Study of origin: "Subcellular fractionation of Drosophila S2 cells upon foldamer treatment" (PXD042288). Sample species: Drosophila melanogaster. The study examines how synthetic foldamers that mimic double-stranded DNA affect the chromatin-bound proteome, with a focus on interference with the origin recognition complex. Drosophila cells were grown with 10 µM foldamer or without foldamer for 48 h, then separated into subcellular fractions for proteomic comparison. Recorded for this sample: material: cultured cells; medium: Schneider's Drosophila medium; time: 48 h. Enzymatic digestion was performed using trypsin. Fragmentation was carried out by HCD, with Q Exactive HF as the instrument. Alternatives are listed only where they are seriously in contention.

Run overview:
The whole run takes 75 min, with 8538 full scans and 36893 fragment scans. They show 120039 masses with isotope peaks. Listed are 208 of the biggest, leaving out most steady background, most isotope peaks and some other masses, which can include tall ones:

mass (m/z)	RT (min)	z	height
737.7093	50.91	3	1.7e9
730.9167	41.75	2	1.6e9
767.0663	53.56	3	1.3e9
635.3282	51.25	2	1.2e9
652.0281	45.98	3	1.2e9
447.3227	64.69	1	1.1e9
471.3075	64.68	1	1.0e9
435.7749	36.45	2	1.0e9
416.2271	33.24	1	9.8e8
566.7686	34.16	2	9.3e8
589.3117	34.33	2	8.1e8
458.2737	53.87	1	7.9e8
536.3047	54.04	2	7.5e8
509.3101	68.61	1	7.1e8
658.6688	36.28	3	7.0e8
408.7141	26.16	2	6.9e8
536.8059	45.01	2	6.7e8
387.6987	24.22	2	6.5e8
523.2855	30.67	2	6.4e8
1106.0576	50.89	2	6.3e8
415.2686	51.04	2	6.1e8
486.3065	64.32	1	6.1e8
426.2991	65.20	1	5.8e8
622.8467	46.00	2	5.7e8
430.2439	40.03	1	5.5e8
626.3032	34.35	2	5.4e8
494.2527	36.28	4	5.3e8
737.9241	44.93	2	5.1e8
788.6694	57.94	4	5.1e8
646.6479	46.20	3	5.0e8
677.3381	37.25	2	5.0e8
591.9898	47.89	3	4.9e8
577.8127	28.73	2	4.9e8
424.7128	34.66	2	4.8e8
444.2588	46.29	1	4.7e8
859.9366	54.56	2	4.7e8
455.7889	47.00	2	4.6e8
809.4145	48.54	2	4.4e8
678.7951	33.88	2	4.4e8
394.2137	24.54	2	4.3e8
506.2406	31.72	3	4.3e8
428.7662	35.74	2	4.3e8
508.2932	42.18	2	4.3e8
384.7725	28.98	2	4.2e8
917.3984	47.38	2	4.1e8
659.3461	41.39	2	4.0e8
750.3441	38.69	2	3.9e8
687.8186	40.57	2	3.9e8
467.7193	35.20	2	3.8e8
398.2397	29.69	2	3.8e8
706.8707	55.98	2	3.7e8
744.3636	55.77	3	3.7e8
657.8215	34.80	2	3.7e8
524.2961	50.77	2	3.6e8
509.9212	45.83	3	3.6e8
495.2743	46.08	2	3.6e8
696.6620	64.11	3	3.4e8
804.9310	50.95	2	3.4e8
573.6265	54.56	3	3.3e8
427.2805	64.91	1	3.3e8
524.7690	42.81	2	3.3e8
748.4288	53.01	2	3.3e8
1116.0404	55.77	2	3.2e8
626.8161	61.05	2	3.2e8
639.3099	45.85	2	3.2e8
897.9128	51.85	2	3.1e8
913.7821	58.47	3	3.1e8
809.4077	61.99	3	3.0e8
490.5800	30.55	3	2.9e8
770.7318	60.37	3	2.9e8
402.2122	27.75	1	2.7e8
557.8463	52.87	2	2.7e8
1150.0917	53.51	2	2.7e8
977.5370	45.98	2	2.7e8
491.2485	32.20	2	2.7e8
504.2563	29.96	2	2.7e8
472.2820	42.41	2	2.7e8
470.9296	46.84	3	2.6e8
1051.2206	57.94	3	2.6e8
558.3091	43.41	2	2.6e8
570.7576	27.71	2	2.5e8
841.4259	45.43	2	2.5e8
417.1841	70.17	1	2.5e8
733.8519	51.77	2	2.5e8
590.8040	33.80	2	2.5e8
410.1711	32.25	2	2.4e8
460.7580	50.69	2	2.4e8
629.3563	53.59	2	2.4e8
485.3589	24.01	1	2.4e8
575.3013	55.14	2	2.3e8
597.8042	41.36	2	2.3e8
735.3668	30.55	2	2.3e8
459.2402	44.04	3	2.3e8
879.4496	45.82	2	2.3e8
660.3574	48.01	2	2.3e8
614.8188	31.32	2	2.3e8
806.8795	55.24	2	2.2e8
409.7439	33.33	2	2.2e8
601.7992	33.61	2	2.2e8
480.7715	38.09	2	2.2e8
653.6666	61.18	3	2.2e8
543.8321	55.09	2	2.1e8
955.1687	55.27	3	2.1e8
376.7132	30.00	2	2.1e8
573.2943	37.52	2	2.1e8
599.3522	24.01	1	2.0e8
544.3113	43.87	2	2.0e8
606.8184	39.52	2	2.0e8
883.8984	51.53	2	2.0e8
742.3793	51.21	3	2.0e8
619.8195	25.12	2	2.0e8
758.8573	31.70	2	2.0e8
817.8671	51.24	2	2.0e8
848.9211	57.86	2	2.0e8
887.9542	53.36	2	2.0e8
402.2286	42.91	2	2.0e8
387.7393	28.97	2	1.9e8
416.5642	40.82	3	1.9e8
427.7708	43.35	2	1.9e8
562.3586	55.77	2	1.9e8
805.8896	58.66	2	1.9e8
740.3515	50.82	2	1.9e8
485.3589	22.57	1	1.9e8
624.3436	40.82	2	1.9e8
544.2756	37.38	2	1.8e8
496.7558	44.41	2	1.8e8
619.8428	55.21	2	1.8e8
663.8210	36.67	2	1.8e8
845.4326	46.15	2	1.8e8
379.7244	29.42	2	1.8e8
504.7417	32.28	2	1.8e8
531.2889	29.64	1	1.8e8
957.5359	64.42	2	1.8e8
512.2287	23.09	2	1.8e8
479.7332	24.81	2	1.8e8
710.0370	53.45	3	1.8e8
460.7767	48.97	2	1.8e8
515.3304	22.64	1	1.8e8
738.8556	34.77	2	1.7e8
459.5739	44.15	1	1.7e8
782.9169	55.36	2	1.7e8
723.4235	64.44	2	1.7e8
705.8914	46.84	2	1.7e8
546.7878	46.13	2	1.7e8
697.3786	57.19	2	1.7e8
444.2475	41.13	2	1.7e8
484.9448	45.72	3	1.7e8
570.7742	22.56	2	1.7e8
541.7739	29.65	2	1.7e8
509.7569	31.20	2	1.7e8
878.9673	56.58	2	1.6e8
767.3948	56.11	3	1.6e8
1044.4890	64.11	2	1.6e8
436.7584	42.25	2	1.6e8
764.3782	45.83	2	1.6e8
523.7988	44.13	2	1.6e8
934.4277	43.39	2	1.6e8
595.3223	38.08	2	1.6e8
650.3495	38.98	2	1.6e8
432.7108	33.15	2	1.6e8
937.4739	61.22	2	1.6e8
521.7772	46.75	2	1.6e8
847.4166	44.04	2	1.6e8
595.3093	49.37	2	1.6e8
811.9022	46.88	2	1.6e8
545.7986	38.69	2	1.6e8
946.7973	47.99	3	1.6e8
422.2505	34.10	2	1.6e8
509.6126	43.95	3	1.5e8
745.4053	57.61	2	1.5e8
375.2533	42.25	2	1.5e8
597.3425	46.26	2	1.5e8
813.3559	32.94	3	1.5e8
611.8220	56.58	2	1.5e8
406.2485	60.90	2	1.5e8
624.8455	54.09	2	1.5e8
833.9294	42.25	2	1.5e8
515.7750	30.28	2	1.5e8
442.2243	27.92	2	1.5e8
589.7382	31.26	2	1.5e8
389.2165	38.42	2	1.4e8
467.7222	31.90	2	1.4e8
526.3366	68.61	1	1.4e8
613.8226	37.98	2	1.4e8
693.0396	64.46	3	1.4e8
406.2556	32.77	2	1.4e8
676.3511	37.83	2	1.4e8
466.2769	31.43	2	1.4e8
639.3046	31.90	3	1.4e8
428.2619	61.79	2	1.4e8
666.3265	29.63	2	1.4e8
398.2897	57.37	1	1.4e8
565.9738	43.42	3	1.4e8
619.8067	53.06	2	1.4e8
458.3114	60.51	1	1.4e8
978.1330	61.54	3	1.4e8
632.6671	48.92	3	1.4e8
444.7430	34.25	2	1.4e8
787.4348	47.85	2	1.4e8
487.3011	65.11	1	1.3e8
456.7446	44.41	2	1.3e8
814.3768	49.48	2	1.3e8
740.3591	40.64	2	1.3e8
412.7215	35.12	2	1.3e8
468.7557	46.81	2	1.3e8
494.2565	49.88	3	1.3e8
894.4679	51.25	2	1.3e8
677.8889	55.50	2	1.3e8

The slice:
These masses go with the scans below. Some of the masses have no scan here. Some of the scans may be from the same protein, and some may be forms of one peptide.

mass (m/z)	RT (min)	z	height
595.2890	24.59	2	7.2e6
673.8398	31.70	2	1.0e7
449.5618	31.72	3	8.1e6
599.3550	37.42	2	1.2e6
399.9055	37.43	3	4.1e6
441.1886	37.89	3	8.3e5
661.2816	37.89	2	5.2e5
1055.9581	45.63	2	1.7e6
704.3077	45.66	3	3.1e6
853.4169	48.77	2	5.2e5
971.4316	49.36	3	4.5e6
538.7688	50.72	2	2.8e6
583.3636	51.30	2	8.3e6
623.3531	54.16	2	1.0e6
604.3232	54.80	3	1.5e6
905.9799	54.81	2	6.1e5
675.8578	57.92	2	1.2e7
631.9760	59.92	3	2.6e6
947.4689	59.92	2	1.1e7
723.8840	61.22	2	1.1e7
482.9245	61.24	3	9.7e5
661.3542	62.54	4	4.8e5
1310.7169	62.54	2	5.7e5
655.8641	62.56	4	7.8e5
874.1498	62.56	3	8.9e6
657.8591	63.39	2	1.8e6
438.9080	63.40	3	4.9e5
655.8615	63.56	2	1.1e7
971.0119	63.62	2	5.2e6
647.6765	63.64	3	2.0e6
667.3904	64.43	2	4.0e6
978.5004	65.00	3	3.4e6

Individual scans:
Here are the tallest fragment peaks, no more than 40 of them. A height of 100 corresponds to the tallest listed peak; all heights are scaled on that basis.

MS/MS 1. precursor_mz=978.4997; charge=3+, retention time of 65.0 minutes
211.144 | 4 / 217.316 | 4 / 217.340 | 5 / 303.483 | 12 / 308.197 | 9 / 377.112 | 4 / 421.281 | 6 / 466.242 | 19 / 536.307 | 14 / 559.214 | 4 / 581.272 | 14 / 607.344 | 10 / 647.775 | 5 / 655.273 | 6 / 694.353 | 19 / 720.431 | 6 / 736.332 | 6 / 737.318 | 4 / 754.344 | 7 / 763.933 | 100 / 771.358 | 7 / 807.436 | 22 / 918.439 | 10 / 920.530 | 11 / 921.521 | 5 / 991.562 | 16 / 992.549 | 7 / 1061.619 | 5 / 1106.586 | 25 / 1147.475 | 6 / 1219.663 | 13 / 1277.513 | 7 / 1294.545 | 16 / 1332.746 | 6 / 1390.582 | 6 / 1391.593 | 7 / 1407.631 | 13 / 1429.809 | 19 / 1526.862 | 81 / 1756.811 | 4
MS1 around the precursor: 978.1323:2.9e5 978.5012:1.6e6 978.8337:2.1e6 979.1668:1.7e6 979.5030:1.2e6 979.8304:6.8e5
Interpreted peaks:
y3	466.242
y4	581.272
y5	694.353
y6	807.436
y7	920.530
y8	991.562
y9	1106.586
y10	1219.663
y11	1332.746
y12	1429.809
y13	1526.862
y13^2	763.933
b5	559.214
b7	771.358
b10	1147.475
b11	1294.545
b12	1407.631
b6-17	655.273
b7-17	754.344
b11-17	1277.513
b12-17	1390.582
int IP	211.144
int IPP	308.197
int M[+15.9949]DN	377.112
int IPPL	421.281
int PPLLD	536.307
int PPLLDA	607.344
b12-17 M+1	1391.593
Proposed sequence: SNDNQLVM[+15.9949]DNFIPPLLDAILLDYQR
ID confidence: near certain

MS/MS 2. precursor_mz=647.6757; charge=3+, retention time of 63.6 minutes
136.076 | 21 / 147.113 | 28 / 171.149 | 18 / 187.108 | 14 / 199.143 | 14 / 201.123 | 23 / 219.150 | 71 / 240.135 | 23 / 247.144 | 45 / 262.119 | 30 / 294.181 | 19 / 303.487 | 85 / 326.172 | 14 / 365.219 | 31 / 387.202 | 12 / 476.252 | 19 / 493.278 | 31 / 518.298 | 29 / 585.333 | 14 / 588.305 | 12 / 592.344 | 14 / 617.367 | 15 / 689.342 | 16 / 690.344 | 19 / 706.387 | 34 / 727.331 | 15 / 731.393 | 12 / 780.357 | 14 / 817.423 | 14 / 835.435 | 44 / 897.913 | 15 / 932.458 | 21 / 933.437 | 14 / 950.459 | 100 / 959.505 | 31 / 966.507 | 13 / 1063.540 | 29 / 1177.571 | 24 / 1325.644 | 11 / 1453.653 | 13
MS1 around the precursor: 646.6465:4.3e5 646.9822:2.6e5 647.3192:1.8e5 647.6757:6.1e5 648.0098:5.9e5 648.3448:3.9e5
Interpreted peaks:
y1	147.113
y2	294.181
y3	365.219
y4	493.278
y5	592.344
y6	706.387
y7	835.435
y8	950.459
y9	1063.540
b2	247.144
b6	617.367
y4-17	476.252
y7-18	817.423
y8-17	933.437
a2	219.150
int VT	201.123
int FN	262.119
Proposed sequence: VFVTGLFNLDENVQAFK
ID confidence: near certain

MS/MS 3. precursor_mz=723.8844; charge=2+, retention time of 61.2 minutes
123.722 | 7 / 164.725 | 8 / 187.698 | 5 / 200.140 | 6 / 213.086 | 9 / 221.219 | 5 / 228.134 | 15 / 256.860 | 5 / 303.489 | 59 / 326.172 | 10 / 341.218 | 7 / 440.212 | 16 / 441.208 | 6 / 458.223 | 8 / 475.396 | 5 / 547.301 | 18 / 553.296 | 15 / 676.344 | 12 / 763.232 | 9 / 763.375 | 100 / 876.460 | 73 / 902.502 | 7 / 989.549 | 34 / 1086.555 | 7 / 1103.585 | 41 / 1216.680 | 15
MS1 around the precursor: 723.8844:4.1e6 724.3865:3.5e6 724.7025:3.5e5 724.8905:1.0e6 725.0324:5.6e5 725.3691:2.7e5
Interpreted peaks:
y4	547.301
y5	676.344
y6	763.375
y7	876.460
y8	989.549
y9	1103.585
y10	1216.680
b4	458.223
b9	1086.555
b2-18	213.086
b3-18	326.172
b4-18	440.212
b5-18	553.296
int LN-28	200.140
int LN	228.134
int LNL	341.218
Proposed sequence: ETLNLISEWVSR
ID confidence: near certain

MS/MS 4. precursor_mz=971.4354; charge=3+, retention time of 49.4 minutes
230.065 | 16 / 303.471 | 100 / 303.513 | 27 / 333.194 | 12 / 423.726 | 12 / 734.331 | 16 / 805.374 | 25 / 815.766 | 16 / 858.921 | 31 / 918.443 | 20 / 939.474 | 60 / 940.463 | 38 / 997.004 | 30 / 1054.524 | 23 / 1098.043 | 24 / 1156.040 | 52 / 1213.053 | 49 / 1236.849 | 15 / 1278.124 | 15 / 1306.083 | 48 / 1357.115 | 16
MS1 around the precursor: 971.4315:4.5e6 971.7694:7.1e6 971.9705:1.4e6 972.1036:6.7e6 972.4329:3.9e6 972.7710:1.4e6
Interpreted peaks:
y6	734.331
y7	805.374
y8	918.443
y15^2	858.921
y16^2	940.463
y17^2	997.004
y18^2	1054.524
y19^2	1098.043
y21^2	1213.053
y23^2	1306.083
Proposed sequence: EATGEDDSDLYLEEREAALAEEQSNK
ID confidence: very likely

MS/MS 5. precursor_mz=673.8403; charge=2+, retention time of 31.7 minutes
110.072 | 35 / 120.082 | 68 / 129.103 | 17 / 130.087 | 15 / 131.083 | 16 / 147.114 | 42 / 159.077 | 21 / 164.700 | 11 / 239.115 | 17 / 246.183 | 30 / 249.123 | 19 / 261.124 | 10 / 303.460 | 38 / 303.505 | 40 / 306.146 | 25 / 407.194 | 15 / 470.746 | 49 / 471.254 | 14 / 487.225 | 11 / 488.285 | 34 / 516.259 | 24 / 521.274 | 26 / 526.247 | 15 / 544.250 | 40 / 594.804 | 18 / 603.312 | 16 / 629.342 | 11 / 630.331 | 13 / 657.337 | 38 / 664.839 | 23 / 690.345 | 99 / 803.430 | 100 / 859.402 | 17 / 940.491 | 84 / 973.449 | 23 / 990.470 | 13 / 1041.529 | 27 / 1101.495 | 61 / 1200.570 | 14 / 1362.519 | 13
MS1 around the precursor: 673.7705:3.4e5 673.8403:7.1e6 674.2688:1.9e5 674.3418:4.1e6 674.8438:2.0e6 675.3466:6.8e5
Interpreted peaks:
y1	147.114
y2	246.183
y4	488.285
y5	603.312
y6	690.345
y7	803.430
y8	940.491
y8^2	470.746
y9	1041.529
y9^2	521.274
y10^2	594.804
y11^2	630.331
b2	159.077
b3	306.146
b4	407.194
b5	544.250
b6	657.337
b8	859.402
b9	973.449
b9^2	487.225
b10	1101.495
b11	1200.570
y1-18	129.103
y1-17	130.087
y4-17	471.254
b5-18	526.247
a2	131.083
a5	516.259
a6	629.342
precursor-18^2	664.839
int TH	239.115
int FT	249.123
imm H	110.072
imm F	120.082
Proposed sequence: SAFTHLSDNQVK
ID confidence: near certain

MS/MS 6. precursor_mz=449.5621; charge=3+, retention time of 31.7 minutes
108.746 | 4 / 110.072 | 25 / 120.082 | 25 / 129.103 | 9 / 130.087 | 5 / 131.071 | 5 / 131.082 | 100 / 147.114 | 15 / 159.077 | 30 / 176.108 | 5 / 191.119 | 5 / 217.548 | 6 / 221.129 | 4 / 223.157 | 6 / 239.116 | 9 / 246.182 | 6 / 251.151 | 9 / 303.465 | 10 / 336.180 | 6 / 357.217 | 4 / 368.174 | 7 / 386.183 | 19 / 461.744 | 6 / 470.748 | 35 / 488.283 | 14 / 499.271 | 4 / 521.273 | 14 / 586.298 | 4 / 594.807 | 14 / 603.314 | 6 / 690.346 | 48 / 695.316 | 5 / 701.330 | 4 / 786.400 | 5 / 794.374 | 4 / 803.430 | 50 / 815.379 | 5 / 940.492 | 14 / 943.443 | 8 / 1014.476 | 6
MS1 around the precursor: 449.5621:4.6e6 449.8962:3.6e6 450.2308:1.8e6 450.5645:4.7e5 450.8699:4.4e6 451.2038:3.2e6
The same neutral mass as scan 5, at another charge and at about the same time. The peaks in common include scan 5's y4, y5, y6, y7, y8, y8^2, y9^2 and y10^2.
Interpreted peaks:
y1	147.114
y2	246.182
y4	488.283
y5	603.314
y6	690.346
y7	803.430
y8	940.492
y8^2	470.748
y9^2	521.273
y10^2	594.807
b2	159.077
y1-18	129.103
y1-17	130.087
y3-17	357.217
y7-17	786.400
y8-18^2	461.744
y10-17^2	586.298
a2	131.082
int HL-28	223.157
int TH	239.116
int HL	251.151
int FTH-18	368.174
int FTH	386.183
int FTHL	499.271
imm H	110.072
imm F	120.082
Proposed sequence: SAFTHLSDNQVK
ID confidence: near certain

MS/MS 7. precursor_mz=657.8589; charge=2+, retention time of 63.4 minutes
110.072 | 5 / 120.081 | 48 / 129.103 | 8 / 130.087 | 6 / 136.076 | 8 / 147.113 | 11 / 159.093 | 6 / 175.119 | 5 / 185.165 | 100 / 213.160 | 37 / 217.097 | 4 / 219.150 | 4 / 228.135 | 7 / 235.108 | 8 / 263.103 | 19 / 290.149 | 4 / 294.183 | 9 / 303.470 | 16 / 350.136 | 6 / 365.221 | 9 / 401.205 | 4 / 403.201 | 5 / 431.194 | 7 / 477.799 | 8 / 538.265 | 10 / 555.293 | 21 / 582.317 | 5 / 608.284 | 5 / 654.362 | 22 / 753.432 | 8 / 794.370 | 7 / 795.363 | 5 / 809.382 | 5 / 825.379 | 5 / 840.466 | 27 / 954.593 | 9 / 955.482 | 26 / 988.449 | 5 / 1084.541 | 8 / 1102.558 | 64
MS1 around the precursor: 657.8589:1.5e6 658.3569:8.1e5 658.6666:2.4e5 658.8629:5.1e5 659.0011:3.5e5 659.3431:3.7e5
Interpreted peaks:
y1	147.113
y2	294.183
y3	365.221
y4	555.293
y5	654.362
y6	753.432
y7	840.466
y8	955.482
y9	1102.558
b2	213.160
y1-18	129.103
y1-17	130.087
y4-17	538.265
y9-18	1084.541
a2	185.165
int FD-28	235.108
int FD	263.103
int VW[+3.9949]	290.149
int FDS	350.136
int DSVV	401.205
imm F	120.081
imm W	159.093
Proposed sequence: LVFDSVVW[+3.9949]AFK
ID confidence: very likely

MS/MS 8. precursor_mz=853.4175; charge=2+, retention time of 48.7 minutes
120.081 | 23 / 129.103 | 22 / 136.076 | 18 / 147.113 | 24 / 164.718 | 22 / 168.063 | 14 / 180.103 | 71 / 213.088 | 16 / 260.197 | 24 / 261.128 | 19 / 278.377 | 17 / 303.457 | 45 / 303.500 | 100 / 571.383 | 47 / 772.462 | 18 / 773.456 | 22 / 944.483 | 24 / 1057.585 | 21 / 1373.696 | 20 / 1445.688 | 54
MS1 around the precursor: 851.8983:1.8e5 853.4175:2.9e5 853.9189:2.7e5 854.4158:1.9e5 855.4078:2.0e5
Interpreted peaks:
y1	147.113
y2	260.197
y5	571.383
y8	944.483
y9	1057.585
y13	1445.688
b2	261.128
y1-18	129.103
Proposed sequence: LM[+15.9949]EDGSLDEEPLTLK
ID confidence: very likely

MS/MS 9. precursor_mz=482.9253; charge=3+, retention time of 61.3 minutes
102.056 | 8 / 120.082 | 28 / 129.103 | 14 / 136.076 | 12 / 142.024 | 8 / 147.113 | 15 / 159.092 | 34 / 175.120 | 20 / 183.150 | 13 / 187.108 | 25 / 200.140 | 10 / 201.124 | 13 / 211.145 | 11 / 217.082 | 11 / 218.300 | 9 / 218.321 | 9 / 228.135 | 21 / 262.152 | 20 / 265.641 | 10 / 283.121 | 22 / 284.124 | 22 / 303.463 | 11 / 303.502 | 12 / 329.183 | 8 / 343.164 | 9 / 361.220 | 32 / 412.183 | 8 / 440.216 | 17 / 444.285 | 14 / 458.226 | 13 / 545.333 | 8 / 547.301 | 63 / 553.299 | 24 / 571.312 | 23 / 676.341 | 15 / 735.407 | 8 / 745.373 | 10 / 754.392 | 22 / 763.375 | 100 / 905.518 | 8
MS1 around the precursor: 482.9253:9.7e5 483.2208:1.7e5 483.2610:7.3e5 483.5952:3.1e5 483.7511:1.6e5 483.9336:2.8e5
The same neutral mass as scan 3, in a different charge state and at about the same time. Shared peaks include that scan's b4, y4, y5 and y6.
Interpreted peaks:
y1	175.120
y2	262.152
y3	361.220
y4	547.301
y5	676.341
y6	763.375
b4	458.226
b5	571.312
y4-17^2	265.641
b4-18	440.216
b5-18	553.299
a1	102.056
int VS	187.108
int LN-28	200.140
int IS	201.124
int SE	217.082
int LN	228.135
int TLN	329.183
imm W	159.092
Proposed sequence: ETLNLISEWVSR
ID confidence: near certain

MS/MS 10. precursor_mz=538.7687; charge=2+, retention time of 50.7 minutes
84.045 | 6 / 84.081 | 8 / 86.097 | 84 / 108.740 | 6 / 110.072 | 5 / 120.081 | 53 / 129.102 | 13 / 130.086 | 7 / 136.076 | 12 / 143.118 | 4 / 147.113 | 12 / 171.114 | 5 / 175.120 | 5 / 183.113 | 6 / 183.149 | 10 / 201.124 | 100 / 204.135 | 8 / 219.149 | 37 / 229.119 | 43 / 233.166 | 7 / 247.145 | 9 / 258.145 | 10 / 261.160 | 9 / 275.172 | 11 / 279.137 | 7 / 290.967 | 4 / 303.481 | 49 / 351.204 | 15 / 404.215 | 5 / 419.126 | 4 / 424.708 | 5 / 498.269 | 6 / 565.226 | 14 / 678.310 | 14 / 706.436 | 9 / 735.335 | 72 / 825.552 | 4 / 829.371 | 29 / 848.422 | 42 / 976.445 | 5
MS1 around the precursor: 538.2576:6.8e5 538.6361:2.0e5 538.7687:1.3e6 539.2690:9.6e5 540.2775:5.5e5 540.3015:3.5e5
Interpreted peaks:
y1	147.113
y2	275.172
y3	404.215
y4	565.226
y5	678.310
y6	735.335
y7	848.422
y7^2	424.708
b2	229.119
y1-18	129.102
y1-17	130.086
y2-17	258.145
a2	201.124
int LG-28	143.118
int LG	171.114
int C[+58.0055]EQ	419.126
imm E-18	84.045
imm K-17	84.081
imm L/I	86.097
Proposed sequence: DLLGLC[+58.0055]EQK
ID confidence: very likely
Likely also present: VFSEDFFGK (2+), giving y2 204.135, b2 247.145, y3 351.204, y4 498.269, y7 829.371, y8 976.445

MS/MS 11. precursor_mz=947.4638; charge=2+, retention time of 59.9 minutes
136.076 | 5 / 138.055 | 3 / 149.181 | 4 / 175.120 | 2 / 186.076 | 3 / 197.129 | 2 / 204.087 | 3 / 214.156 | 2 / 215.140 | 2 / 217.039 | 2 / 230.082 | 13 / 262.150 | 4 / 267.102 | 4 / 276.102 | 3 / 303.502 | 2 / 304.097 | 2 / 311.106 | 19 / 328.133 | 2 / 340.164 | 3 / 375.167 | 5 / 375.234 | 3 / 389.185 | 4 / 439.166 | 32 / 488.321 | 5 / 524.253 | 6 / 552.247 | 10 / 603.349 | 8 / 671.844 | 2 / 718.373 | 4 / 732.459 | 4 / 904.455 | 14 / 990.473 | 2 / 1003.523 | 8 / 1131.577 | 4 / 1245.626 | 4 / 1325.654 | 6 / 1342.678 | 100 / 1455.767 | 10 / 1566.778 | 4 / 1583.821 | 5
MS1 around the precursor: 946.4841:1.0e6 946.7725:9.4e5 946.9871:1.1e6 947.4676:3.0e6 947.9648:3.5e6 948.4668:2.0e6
Interpreted peaks:
y1	175.120
y2	262.150
y3	375.234
y4	488.321
y5	603.349
y6	718.373
y7	904.455
y8	1003.523
y9	1131.577
y10	1245.626
y11	1342.678
y11^2	671.844
y12	1455.767
y13	1583.821
b2	311.106
b3	439.166
b4	552.247
b8	990.473
y11-17	1325.654
y13-17	1566.778
b3-64	375.167
a4	524.253
int M[+15.9949]Q	276.102
int PNQ	340.164
int M[+15.9949]QL	389.185
imm Y	136.076
Proposed sequence: YM[+15.9949]QLPNQVWDDIISR
ID confidence: near certain

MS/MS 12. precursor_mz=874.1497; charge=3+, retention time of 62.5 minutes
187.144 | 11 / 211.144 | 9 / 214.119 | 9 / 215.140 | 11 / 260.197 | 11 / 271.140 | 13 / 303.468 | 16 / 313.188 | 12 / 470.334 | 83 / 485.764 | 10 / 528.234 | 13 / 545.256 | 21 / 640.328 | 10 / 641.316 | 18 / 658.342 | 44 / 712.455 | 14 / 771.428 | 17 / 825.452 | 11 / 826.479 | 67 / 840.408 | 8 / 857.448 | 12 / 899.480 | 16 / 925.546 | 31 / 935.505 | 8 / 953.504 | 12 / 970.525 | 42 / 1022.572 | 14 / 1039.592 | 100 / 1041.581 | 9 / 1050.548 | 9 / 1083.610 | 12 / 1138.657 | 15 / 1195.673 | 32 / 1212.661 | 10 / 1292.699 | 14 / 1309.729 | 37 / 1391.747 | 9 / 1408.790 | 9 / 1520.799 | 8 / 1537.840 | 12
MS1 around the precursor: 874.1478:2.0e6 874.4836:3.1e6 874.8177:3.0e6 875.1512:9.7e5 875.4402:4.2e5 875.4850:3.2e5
Interpreted peaks:
y2	260.197
y3^2	187.144
y4	470.334
y7	826.479
y8	925.546
y9	1039.592
y10	1138.657
y11	1195.673
y12	1309.729
y13	1408.790
y14	1537.840
b2	215.140
b5	545.256
b6	658.342
b7	771.428
b8	899.480
b9	970.525
b10	1083.610
b11	1212.661
y9-17	1022.572
y12-17	1292.699
y13-17	1391.747
y14-17	1520.799
b5-17	528.234
b6-18	640.328
b6-17	641.316
b9-17	953.504
int PL	211.144
int VN	214.119
int VNG	271.140
int IQA	313.188
Proposed sequence: ITSENIIQAIEVNGVNVNNQPLIK
ID confidence: near certain

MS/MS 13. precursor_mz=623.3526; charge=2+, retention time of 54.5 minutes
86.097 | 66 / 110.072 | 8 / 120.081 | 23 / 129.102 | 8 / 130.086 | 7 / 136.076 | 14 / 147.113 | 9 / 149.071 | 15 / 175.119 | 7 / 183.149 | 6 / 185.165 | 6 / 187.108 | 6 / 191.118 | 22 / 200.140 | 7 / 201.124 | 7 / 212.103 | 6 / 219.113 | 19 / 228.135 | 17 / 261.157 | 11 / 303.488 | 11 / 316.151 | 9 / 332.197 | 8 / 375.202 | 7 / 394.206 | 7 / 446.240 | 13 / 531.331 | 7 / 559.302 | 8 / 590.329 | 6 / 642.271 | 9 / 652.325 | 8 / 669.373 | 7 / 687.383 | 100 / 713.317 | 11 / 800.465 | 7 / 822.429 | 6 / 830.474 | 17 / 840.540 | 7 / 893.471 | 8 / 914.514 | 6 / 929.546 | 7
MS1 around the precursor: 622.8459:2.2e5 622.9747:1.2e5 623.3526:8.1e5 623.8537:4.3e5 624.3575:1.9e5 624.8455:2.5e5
Interpreted peaks:
y1	147.113
y5	590.329
y6	687.383
y7	800.465
y8	914.514
b2	219.113
b3	332.197
b4	446.240
y1-18	129.102
y1-17	130.086
a2	191.118
int LN-28	200.140
int LN	228.135
int FL	261.157
int FLN	375.202
int PPAQ	394.206
imm L/I	86.097
imm F	120.081
Proposed sequence: AFLNIPPAQFK
ID confidence: near certain

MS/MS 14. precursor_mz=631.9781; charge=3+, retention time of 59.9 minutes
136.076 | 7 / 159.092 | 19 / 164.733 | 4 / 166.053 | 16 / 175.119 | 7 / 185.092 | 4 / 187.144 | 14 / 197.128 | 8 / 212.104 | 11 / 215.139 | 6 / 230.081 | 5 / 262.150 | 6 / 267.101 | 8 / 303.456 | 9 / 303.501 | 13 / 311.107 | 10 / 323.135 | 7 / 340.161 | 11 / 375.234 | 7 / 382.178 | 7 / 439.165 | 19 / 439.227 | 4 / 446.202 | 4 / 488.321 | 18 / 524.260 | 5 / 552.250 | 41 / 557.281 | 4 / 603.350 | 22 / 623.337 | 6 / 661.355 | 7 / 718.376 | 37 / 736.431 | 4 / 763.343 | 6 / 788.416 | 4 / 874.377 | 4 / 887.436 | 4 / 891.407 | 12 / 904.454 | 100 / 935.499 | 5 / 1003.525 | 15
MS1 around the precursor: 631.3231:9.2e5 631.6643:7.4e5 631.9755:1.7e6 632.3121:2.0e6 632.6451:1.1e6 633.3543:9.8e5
Same neutral mass as scan 11, in a different charge state and at about the same time. The peaks in common include that scan's y1, y2, y3, y4, y5, y6, y7 and y8.
Interpreted peaks:
y1	175.119
y2	262.150
y3	375.234
y4	488.321
y5	603.350
y6	718.376
y7	904.454
y8	1003.525
b2	311.107
b3	439.165
b4	552.250
b6	763.343
b7	891.407
y7-17	887.436
b7-17	874.377
int PN	212.104
int PNQ	340.161
imm Y	136.076
imm W	159.092
Proposed sequence: YM[+15.9949]QLPNQVWDDIISR
ID confidence: near certain

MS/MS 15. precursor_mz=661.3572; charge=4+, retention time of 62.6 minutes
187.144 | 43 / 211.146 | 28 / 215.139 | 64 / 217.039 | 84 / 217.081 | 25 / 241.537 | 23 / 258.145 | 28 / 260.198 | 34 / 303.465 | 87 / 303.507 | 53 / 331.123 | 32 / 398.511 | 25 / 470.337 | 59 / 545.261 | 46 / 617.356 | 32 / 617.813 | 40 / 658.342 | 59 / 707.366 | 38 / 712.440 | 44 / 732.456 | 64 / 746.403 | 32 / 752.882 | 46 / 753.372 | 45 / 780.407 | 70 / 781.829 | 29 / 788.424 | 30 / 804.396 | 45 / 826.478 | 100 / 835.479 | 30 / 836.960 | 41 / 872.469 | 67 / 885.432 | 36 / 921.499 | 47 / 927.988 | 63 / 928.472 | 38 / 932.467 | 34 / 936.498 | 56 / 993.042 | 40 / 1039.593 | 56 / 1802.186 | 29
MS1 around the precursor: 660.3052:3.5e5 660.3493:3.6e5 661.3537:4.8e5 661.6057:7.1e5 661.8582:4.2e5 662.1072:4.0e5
Against scan 12, this peptide measures about 21.97 Da heavier. Shared peaks include that scan's b2, b5, b6, y2, y3^2, y4, y7 and y9.
Interpreted peaks:
y2	260.198
y3^2	187.144
y4	470.337
y6	712.440
y7	826.478
y9	1039.593
y14^2	780.407
y15^2	836.960
y16^2	872.469
y17^2	936.498
y18^2	993.042
b2	215.139
b5	545.261
b6	658.342
y17-17^2	927.988
int PL	211.146
int SE	217.081
int SEN	331.123
Proposed sequence: ITSENIIQAIEVNGVNVNNQPLIK plus a sodium ion in place of a proton (+21.982 Da), site not determined
ID confidence: very likely

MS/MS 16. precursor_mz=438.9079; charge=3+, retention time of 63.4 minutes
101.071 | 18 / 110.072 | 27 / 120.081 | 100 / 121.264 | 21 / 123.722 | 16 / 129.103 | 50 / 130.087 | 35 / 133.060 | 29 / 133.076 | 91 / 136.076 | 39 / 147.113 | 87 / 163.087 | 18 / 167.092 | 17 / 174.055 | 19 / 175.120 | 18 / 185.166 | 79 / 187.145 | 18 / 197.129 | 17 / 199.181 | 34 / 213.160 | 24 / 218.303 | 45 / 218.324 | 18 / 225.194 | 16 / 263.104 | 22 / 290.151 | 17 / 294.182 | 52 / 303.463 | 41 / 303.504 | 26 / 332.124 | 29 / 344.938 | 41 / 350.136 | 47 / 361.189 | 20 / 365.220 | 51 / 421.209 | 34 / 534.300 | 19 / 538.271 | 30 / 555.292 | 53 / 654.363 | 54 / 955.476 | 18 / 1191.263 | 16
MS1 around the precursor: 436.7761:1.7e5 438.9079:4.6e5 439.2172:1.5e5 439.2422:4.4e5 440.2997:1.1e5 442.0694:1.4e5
The same neutral mass as scan 7, at another charge and at about the same time. Recurring here: that scan's b2, y1, y2, y3, y4 and y5.
Interpreted peaks:
y1	147.113
y2	294.182
y3	365.220
y4	555.292
y5	654.363
b2	213.160
y1-18	129.103
y1-17	130.087
y4-17	538.271
a2	185.166
int FD	263.104
int VW[+3.9949]	290.151
int FDS-18	332.124
int FDS	350.136
int VW[+3.9949]A	361.189
imm F	120.081
Proposed sequence: LVFDSVVW[+3.9949]AFK
ID confidence: very likely

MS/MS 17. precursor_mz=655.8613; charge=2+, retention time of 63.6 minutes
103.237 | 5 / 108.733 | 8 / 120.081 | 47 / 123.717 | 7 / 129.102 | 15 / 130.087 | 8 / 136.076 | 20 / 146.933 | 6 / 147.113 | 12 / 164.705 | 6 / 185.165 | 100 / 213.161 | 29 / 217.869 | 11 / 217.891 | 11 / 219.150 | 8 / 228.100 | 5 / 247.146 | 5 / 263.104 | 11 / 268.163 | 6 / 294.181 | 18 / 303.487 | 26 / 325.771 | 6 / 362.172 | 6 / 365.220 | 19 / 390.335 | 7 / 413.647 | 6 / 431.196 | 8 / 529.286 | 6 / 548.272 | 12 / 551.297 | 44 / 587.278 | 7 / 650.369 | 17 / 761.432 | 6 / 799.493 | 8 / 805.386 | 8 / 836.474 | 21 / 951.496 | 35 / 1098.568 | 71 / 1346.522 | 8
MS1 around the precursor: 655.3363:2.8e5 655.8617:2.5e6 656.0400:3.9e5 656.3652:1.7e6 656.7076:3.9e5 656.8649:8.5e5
Against scan 16, this peptide measures about 3.99 Da lighter. Recurring here: that scan's b2, y1, y2 and y3. Shifted by that mass: that scan's y4 to 551.297, y5 to 650.369.
Interpreted peaks:
y1	147.113
y2	294.181
y3	365.220
y4	551.297
y5	650.369
y7	836.474
y8	951.496
y9	1098.568
b2	213.161
y1-18	129.102
y1-17	130.087
a2	185.165
int VF-28	219.150
int VF	247.146
int FD	263.104
int VFD	362.172
imm F	120.081
Proposed sequence: LVFDSVVWAFK
ID confidence: near certain

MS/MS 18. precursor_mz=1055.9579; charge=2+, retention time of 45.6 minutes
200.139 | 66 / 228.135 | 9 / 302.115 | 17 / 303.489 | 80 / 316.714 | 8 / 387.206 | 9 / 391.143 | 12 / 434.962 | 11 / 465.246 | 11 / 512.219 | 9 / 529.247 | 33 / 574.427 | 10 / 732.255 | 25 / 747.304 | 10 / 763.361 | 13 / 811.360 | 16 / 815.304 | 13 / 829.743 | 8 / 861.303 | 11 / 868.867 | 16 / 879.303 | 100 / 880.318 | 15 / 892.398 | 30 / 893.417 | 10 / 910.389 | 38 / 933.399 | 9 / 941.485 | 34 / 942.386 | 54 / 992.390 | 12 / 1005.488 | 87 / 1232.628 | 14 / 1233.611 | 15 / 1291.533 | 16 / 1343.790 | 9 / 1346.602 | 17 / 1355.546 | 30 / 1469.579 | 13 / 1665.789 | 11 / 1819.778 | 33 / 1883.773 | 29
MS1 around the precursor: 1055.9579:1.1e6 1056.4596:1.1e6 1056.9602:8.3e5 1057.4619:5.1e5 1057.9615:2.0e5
Interpreted peaks:
y3	391.143
y7	879.303
y8	992.390
y11	1355.546
y12	1469.579
y16	1883.773
y16^2	942.386
b2	228.135
b5	529.247
b11	1232.628
y7-64	815.304
y7-18	861.303
y16-64	1819.778
y16-64^2	910.389
y16-18^2	933.399
b5-64	465.246
b5-17	512.219
a2	200.139
int PGM[+15.9949]	302.115
int PEDM[+15.9949]QD	732.255
Proposed sequence: NIPGM[+15.9949]LNPHELPEDM[+15.9949]QDE
ID confidence: very likely

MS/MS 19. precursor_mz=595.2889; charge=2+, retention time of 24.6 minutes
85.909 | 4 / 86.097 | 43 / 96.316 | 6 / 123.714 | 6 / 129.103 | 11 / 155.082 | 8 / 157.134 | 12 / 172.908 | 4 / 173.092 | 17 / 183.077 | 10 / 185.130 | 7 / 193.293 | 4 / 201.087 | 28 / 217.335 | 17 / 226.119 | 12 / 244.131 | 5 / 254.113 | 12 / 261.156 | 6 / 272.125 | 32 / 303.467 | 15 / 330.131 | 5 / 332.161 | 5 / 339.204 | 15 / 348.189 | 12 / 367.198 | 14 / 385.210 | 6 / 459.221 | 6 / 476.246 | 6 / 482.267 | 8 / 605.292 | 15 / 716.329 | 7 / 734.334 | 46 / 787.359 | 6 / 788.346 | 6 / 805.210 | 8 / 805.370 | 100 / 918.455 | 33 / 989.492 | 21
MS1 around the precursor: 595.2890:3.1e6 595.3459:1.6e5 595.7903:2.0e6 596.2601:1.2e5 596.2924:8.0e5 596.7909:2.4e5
Against scan 4, this peptide measures about 1722.72 Da lighter. The peaks in common include scan 4's y6, y7 and y8.
Interpreted peaks:
y2	261.156
y3	348.189
y4	476.246
y5	605.292
y6	734.334
y7	805.370
y8	918.455
y9	989.492
b2	201.087
b3	272.125
b4	385.210
y1-18	129.103
y4-17	459.221
y6-18	716.329
y7-18	787.359
y7-17	788.346
b2-18	183.077
b3-18	254.113
b4-18	367.198
a2	173.092
a3	244.131
int AL-28	157.134
int AL	185.130
int AEE	330.131
imm L/I	86.097
Proposed sequence: EAALAEEQSNK
ID confidence: near certain

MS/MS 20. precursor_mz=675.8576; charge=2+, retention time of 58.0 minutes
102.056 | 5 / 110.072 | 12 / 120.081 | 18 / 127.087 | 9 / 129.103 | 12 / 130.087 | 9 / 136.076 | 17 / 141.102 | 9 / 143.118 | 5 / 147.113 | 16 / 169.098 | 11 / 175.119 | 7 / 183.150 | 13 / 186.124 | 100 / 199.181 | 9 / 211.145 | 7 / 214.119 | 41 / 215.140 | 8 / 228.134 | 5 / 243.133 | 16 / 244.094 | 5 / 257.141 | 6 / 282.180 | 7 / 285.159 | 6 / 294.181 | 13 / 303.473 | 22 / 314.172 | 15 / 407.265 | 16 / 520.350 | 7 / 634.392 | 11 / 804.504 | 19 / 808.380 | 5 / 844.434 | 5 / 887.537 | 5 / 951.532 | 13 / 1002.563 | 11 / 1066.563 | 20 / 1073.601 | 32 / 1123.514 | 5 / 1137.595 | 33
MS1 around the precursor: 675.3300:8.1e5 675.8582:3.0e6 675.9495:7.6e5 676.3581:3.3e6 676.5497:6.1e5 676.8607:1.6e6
Interpreted peaks:
y1	147.113
y2	294.181
y3	407.265
y4	520.350
y5	634.392
y7	804.504
y8	951.532
y9	1066.563
y10	1137.595
b2	214.119
b3	285.159
y1-18	129.103
y1-17	130.087
y8-64	887.537
y9-64	1002.563
y10-64	1073.601
a2	186.124
int LN	228.134
imm F	120.081
Proposed sequence: NVADM[+15.9949]GLNILFK
ID confidence: near certain

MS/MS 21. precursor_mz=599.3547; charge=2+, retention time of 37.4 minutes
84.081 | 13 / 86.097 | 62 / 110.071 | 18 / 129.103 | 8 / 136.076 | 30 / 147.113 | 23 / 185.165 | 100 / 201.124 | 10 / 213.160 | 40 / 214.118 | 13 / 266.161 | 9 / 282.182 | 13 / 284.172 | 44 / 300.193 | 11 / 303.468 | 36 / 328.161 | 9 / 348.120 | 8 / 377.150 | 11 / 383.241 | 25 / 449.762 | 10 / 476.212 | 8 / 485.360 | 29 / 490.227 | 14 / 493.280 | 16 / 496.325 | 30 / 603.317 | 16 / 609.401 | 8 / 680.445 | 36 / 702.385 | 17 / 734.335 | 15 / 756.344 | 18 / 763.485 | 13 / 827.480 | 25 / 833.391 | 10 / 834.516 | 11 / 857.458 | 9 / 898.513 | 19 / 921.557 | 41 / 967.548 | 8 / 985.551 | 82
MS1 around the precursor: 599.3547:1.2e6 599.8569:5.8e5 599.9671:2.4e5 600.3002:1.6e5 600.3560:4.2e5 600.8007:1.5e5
Interpreted peaks:
y1	147.113
y2	284.172
y3	383.241
y4	496.325
y5	609.401
y6	680.445
y7	827.480
y8	898.513
y8^2	449.762
y9	985.551
y9^2	493.280
b2	213.160
b3	300.193
b7	702.385
y1-18	129.103
y2-18	266.161
y7-64	763.485
y8-64	834.516
y9-64	921.557
y9-18	967.548
b3-18	282.182
a2	185.165
int LS	201.124
int SAM[+15.9949]A	377.150
imm K-17	84.081
imm L/I	86.097
imm H	110.071
Proposed sequence: VLSAM[+15.9949]AIIVHK
ID confidence: near certain

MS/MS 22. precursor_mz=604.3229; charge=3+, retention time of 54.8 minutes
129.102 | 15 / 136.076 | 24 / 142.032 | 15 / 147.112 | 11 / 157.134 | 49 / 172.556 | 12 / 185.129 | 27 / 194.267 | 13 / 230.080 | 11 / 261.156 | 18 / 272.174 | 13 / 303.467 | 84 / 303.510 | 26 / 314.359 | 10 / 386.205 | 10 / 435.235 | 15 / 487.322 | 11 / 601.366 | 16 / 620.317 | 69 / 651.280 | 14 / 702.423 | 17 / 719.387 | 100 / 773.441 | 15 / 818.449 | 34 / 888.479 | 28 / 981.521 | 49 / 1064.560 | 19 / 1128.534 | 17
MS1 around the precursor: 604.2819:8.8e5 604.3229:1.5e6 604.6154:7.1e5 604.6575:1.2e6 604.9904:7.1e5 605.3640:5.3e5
Interpreted peaks:
y2	272.174
y3	435.235
y5	620.317
y6	719.387
y7	818.449
y8	981.521
y9	1128.534
b2	185.129
y9-64	1064.560
a2	157.134
int IASN	386.205
imm Y	136.076
Proposed sequence: AIIASNIM[+15.9949]YVVGQYPR
ID confidence: near certain

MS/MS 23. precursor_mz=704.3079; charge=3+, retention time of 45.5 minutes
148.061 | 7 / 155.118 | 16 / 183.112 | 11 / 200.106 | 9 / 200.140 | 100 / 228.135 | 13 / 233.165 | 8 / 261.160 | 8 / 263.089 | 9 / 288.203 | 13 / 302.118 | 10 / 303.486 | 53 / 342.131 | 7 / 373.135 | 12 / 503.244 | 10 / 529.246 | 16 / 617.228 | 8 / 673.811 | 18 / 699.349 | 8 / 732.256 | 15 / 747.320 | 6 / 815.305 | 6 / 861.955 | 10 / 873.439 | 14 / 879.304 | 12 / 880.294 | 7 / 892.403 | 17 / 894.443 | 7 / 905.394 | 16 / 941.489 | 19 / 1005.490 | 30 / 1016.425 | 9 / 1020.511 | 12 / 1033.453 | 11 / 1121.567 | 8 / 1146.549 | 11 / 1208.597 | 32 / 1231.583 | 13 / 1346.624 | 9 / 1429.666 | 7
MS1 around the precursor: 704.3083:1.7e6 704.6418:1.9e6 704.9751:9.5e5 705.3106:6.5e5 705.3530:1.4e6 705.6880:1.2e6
The same neutral mass as scan 18, in a different charge state and at about the same time. Recurring here: that scan's b2, b5 and y7.
Interpreted peaks:
y1	148.061
y2	263.089
y7	879.304
b2	228.135
b5	529.246
y3-18	373.135
y7-64	815.305
a2	200.140
int PGM[+15.9949]	302.118
int PED	342.131
int PEDM[+15.9949]Q	617.228
int PEDM[+15.9949]QD	732.256
Proposed sequence: NIPGM[+15.9949]LNPHELPEDM[+15.9949]QDE
ID confidence: very likely

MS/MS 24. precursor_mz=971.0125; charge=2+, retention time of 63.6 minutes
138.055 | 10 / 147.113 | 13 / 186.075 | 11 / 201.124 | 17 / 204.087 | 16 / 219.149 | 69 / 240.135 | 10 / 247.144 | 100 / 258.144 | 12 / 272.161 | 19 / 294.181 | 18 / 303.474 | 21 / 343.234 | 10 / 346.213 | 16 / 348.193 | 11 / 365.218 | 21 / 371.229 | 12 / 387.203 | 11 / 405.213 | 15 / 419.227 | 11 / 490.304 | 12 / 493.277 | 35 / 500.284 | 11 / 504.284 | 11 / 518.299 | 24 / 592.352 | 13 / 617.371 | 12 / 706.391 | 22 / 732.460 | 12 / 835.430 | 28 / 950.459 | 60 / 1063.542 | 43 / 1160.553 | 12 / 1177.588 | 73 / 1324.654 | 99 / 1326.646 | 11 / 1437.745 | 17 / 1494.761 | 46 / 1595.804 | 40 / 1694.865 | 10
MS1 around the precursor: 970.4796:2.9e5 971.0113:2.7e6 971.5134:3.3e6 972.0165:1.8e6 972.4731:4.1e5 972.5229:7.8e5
Same neutral mass as scan 2, in a different charge state and at about the same time. The peaks in common include scan 2's y2, y3, y4, y5, y6, y7, y8 and y9.
Interpreted peaks:
y1	147.113
y2	294.181
y3	365.218
y4	493.277
y5	592.352
y6	706.391
y7	835.430
y8	950.459
y9	1063.542
y10	1177.588
y11	1324.654
y12	1437.745
y13	1494.761
y14	1595.804
y15	1694.865
b2	247.144
b3	346.213
b5	504.284
b6	617.371
y3-17	348.193
y10-17	1160.553
a2	219.149
int VT	201.124
int VTG-18	240.135
int VTG	258.144
int TGL	272.161
int VTGL	371.229
int FVTG	405.213
int TGLF	419.227
Proposed sequence: VFVTGLFNLDENVQAFK
ID confidence: near certain

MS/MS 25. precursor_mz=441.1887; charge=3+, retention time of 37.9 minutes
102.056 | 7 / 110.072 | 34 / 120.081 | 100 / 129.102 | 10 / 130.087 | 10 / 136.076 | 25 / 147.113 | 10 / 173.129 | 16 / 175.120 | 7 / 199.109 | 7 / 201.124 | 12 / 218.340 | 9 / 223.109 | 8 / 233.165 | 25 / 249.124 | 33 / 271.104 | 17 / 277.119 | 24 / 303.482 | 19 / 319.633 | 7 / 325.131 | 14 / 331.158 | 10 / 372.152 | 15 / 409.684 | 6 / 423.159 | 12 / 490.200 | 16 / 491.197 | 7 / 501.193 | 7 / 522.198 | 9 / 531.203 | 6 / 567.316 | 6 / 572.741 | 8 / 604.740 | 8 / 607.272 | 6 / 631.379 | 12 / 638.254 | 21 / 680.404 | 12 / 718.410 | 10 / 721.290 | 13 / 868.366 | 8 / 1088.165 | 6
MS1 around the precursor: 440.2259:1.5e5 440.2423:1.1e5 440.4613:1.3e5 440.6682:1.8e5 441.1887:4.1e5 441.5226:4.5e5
Interpreted peaks:
y2	271.104
y3	372.152
y4	501.193
y5	638.254
y5^2	319.633
y8^2	531.203
y9^2	604.740
y6-64	721.290
y7-64	868.366
y8-18^2	522.198
y9-64^2	572.741
a2	233.165
int FE-28	249.124
int FE	277.119
imm E	102.056
imm H	110.072
imm F	120.081
Proposed sequence: LFEFM[+15.9949]HETHD
ID confidence: near certain

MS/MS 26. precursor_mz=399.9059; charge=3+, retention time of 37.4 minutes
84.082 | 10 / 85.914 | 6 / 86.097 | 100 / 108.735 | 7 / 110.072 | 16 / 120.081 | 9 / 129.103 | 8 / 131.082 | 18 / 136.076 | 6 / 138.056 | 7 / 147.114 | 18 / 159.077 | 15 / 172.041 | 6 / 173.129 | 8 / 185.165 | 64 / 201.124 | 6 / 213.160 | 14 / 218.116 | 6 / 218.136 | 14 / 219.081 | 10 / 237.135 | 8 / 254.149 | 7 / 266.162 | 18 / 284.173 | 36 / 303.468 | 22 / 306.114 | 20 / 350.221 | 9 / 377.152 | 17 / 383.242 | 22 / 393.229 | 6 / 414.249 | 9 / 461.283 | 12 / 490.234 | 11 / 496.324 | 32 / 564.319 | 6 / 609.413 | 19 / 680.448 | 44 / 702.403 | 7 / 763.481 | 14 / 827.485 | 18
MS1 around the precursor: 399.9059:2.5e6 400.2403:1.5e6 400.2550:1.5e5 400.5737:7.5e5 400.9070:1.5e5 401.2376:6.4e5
Same neutral mass as scan 21, in a different charge state and at about the same time. The peaks in common include scan 21's b2, y1, y2, y3, y4, y5, y6 and y7.
Interpreted peaks:
y1	147.114
y2	284.173
y3	383.242
y4	496.324
y5	609.413
y6	680.448
y7	827.485
y7^2	414.249
b2	213.160
y1-18	129.103
y2-18	266.162
y7-64	763.481
a2	185.165
int SA-28	131.082
int SA	159.077
int LS-28	173.129
int LS	201.124
int AM[+15.9949]	219.081
int VH	237.135
int SAM[+15.9949]	306.114
int IVH	350.221
int SAM[+15.9949]A	377.152
imm K-17	84.082
imm L/I	86.097
imm H	110.072
Proposed sequence: VLSAM[+15.9949]AIIVHK
ID confidence: near certain

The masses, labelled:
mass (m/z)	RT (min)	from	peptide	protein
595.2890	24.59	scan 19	EAALAEEQSNK	emb
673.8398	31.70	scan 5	SAFTHLSDNQVK	emb
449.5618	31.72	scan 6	SAFTHLSDNQVK	emb
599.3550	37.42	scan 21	VLSAM[+15.9949]AIIVHK	emb
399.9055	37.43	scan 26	VLSAM[+15.9949]AIIVHK	emb
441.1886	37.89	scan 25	LFEFM[+15.9949]HETHD	emb
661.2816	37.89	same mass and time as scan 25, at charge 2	LFEFM[+15.9949]HETHD	emb
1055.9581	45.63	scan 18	NIPGM[+15.9949]LNPHELPEDM[+15.9949]QDE	emb
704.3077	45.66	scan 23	NIPGM[+15.9949]LNPHELPEDM[+15.9949]QDE	emb
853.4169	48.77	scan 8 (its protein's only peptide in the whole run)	LM[+15.9949]EDGSLDEEPLTLK	CG12084 (rests on one peptide)
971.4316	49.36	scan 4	EATGEDDSDLYLEEREAALAEEQSNK	emb
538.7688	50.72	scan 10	DLLGLC[+58.0055]EQK	emb
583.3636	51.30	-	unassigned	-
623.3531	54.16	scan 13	AFLNIPPAQFK	emb
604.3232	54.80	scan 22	AIIASNIM[+15.9949]YVVGQYPR	emb
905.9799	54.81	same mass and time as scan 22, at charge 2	AIIASNIM[+15.9949]YVVGQYPR	emb
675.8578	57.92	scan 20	NVADM[+15.9949]GLNILFK	emb
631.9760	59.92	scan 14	YM[+15.9949]QLPNQVWDDIISR	emb
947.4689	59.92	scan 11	YM[+15.9949]QLPNQVWDDIISR	emb
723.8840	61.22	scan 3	ETLNLISEWVSR	emb
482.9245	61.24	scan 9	ETLNLISEWVSR	emb
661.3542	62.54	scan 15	ITSENIIQAIEVNGVNVNNQPLIK plus a sodium ion in place of a proton (+21.982 Da), site not determined	emb
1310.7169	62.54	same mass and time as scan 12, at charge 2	ITSENIIQAIEVNGVNVNNQPLIK	emb
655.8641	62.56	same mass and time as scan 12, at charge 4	ITSENIIQAIEVNGVNVNNQPLIK	emb
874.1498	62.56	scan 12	ITSENIIQAIEVNGVNVNNQPLIK	emb
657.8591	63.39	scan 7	LVFDSVVW[+3.9949]AFK	emb
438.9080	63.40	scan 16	LVFDSVVW[+3.9949]AFK	emb
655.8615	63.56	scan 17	LVFDSVVWAFK	emb
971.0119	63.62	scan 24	VFVTGLFNLDENVQAFK	emb
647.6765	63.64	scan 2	VFVTGLFNLDENVQAFK	emb
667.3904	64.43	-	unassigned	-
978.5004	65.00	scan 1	SNDNQLVM[+15.9949]DNFIPPLLDAILLDYQR	emb

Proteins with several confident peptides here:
- Scans 1, 2, 3, 4, 5, 6, 7, 9, 10, 11, 12, 13, 14, 15, 16, 17, 18, 19, 20, 21, 22, 23, 24, 25 and 26: 16 peptides of Exportin-1 (emb, Q9TVM2). These scans cover residues 515-523, 530-545, 561-570, 649-663, 715-738, 746-782, 793-803, 855-876, 881-892, 975-1003, 1015-1040 and 1046-1063 of its 1063 residues.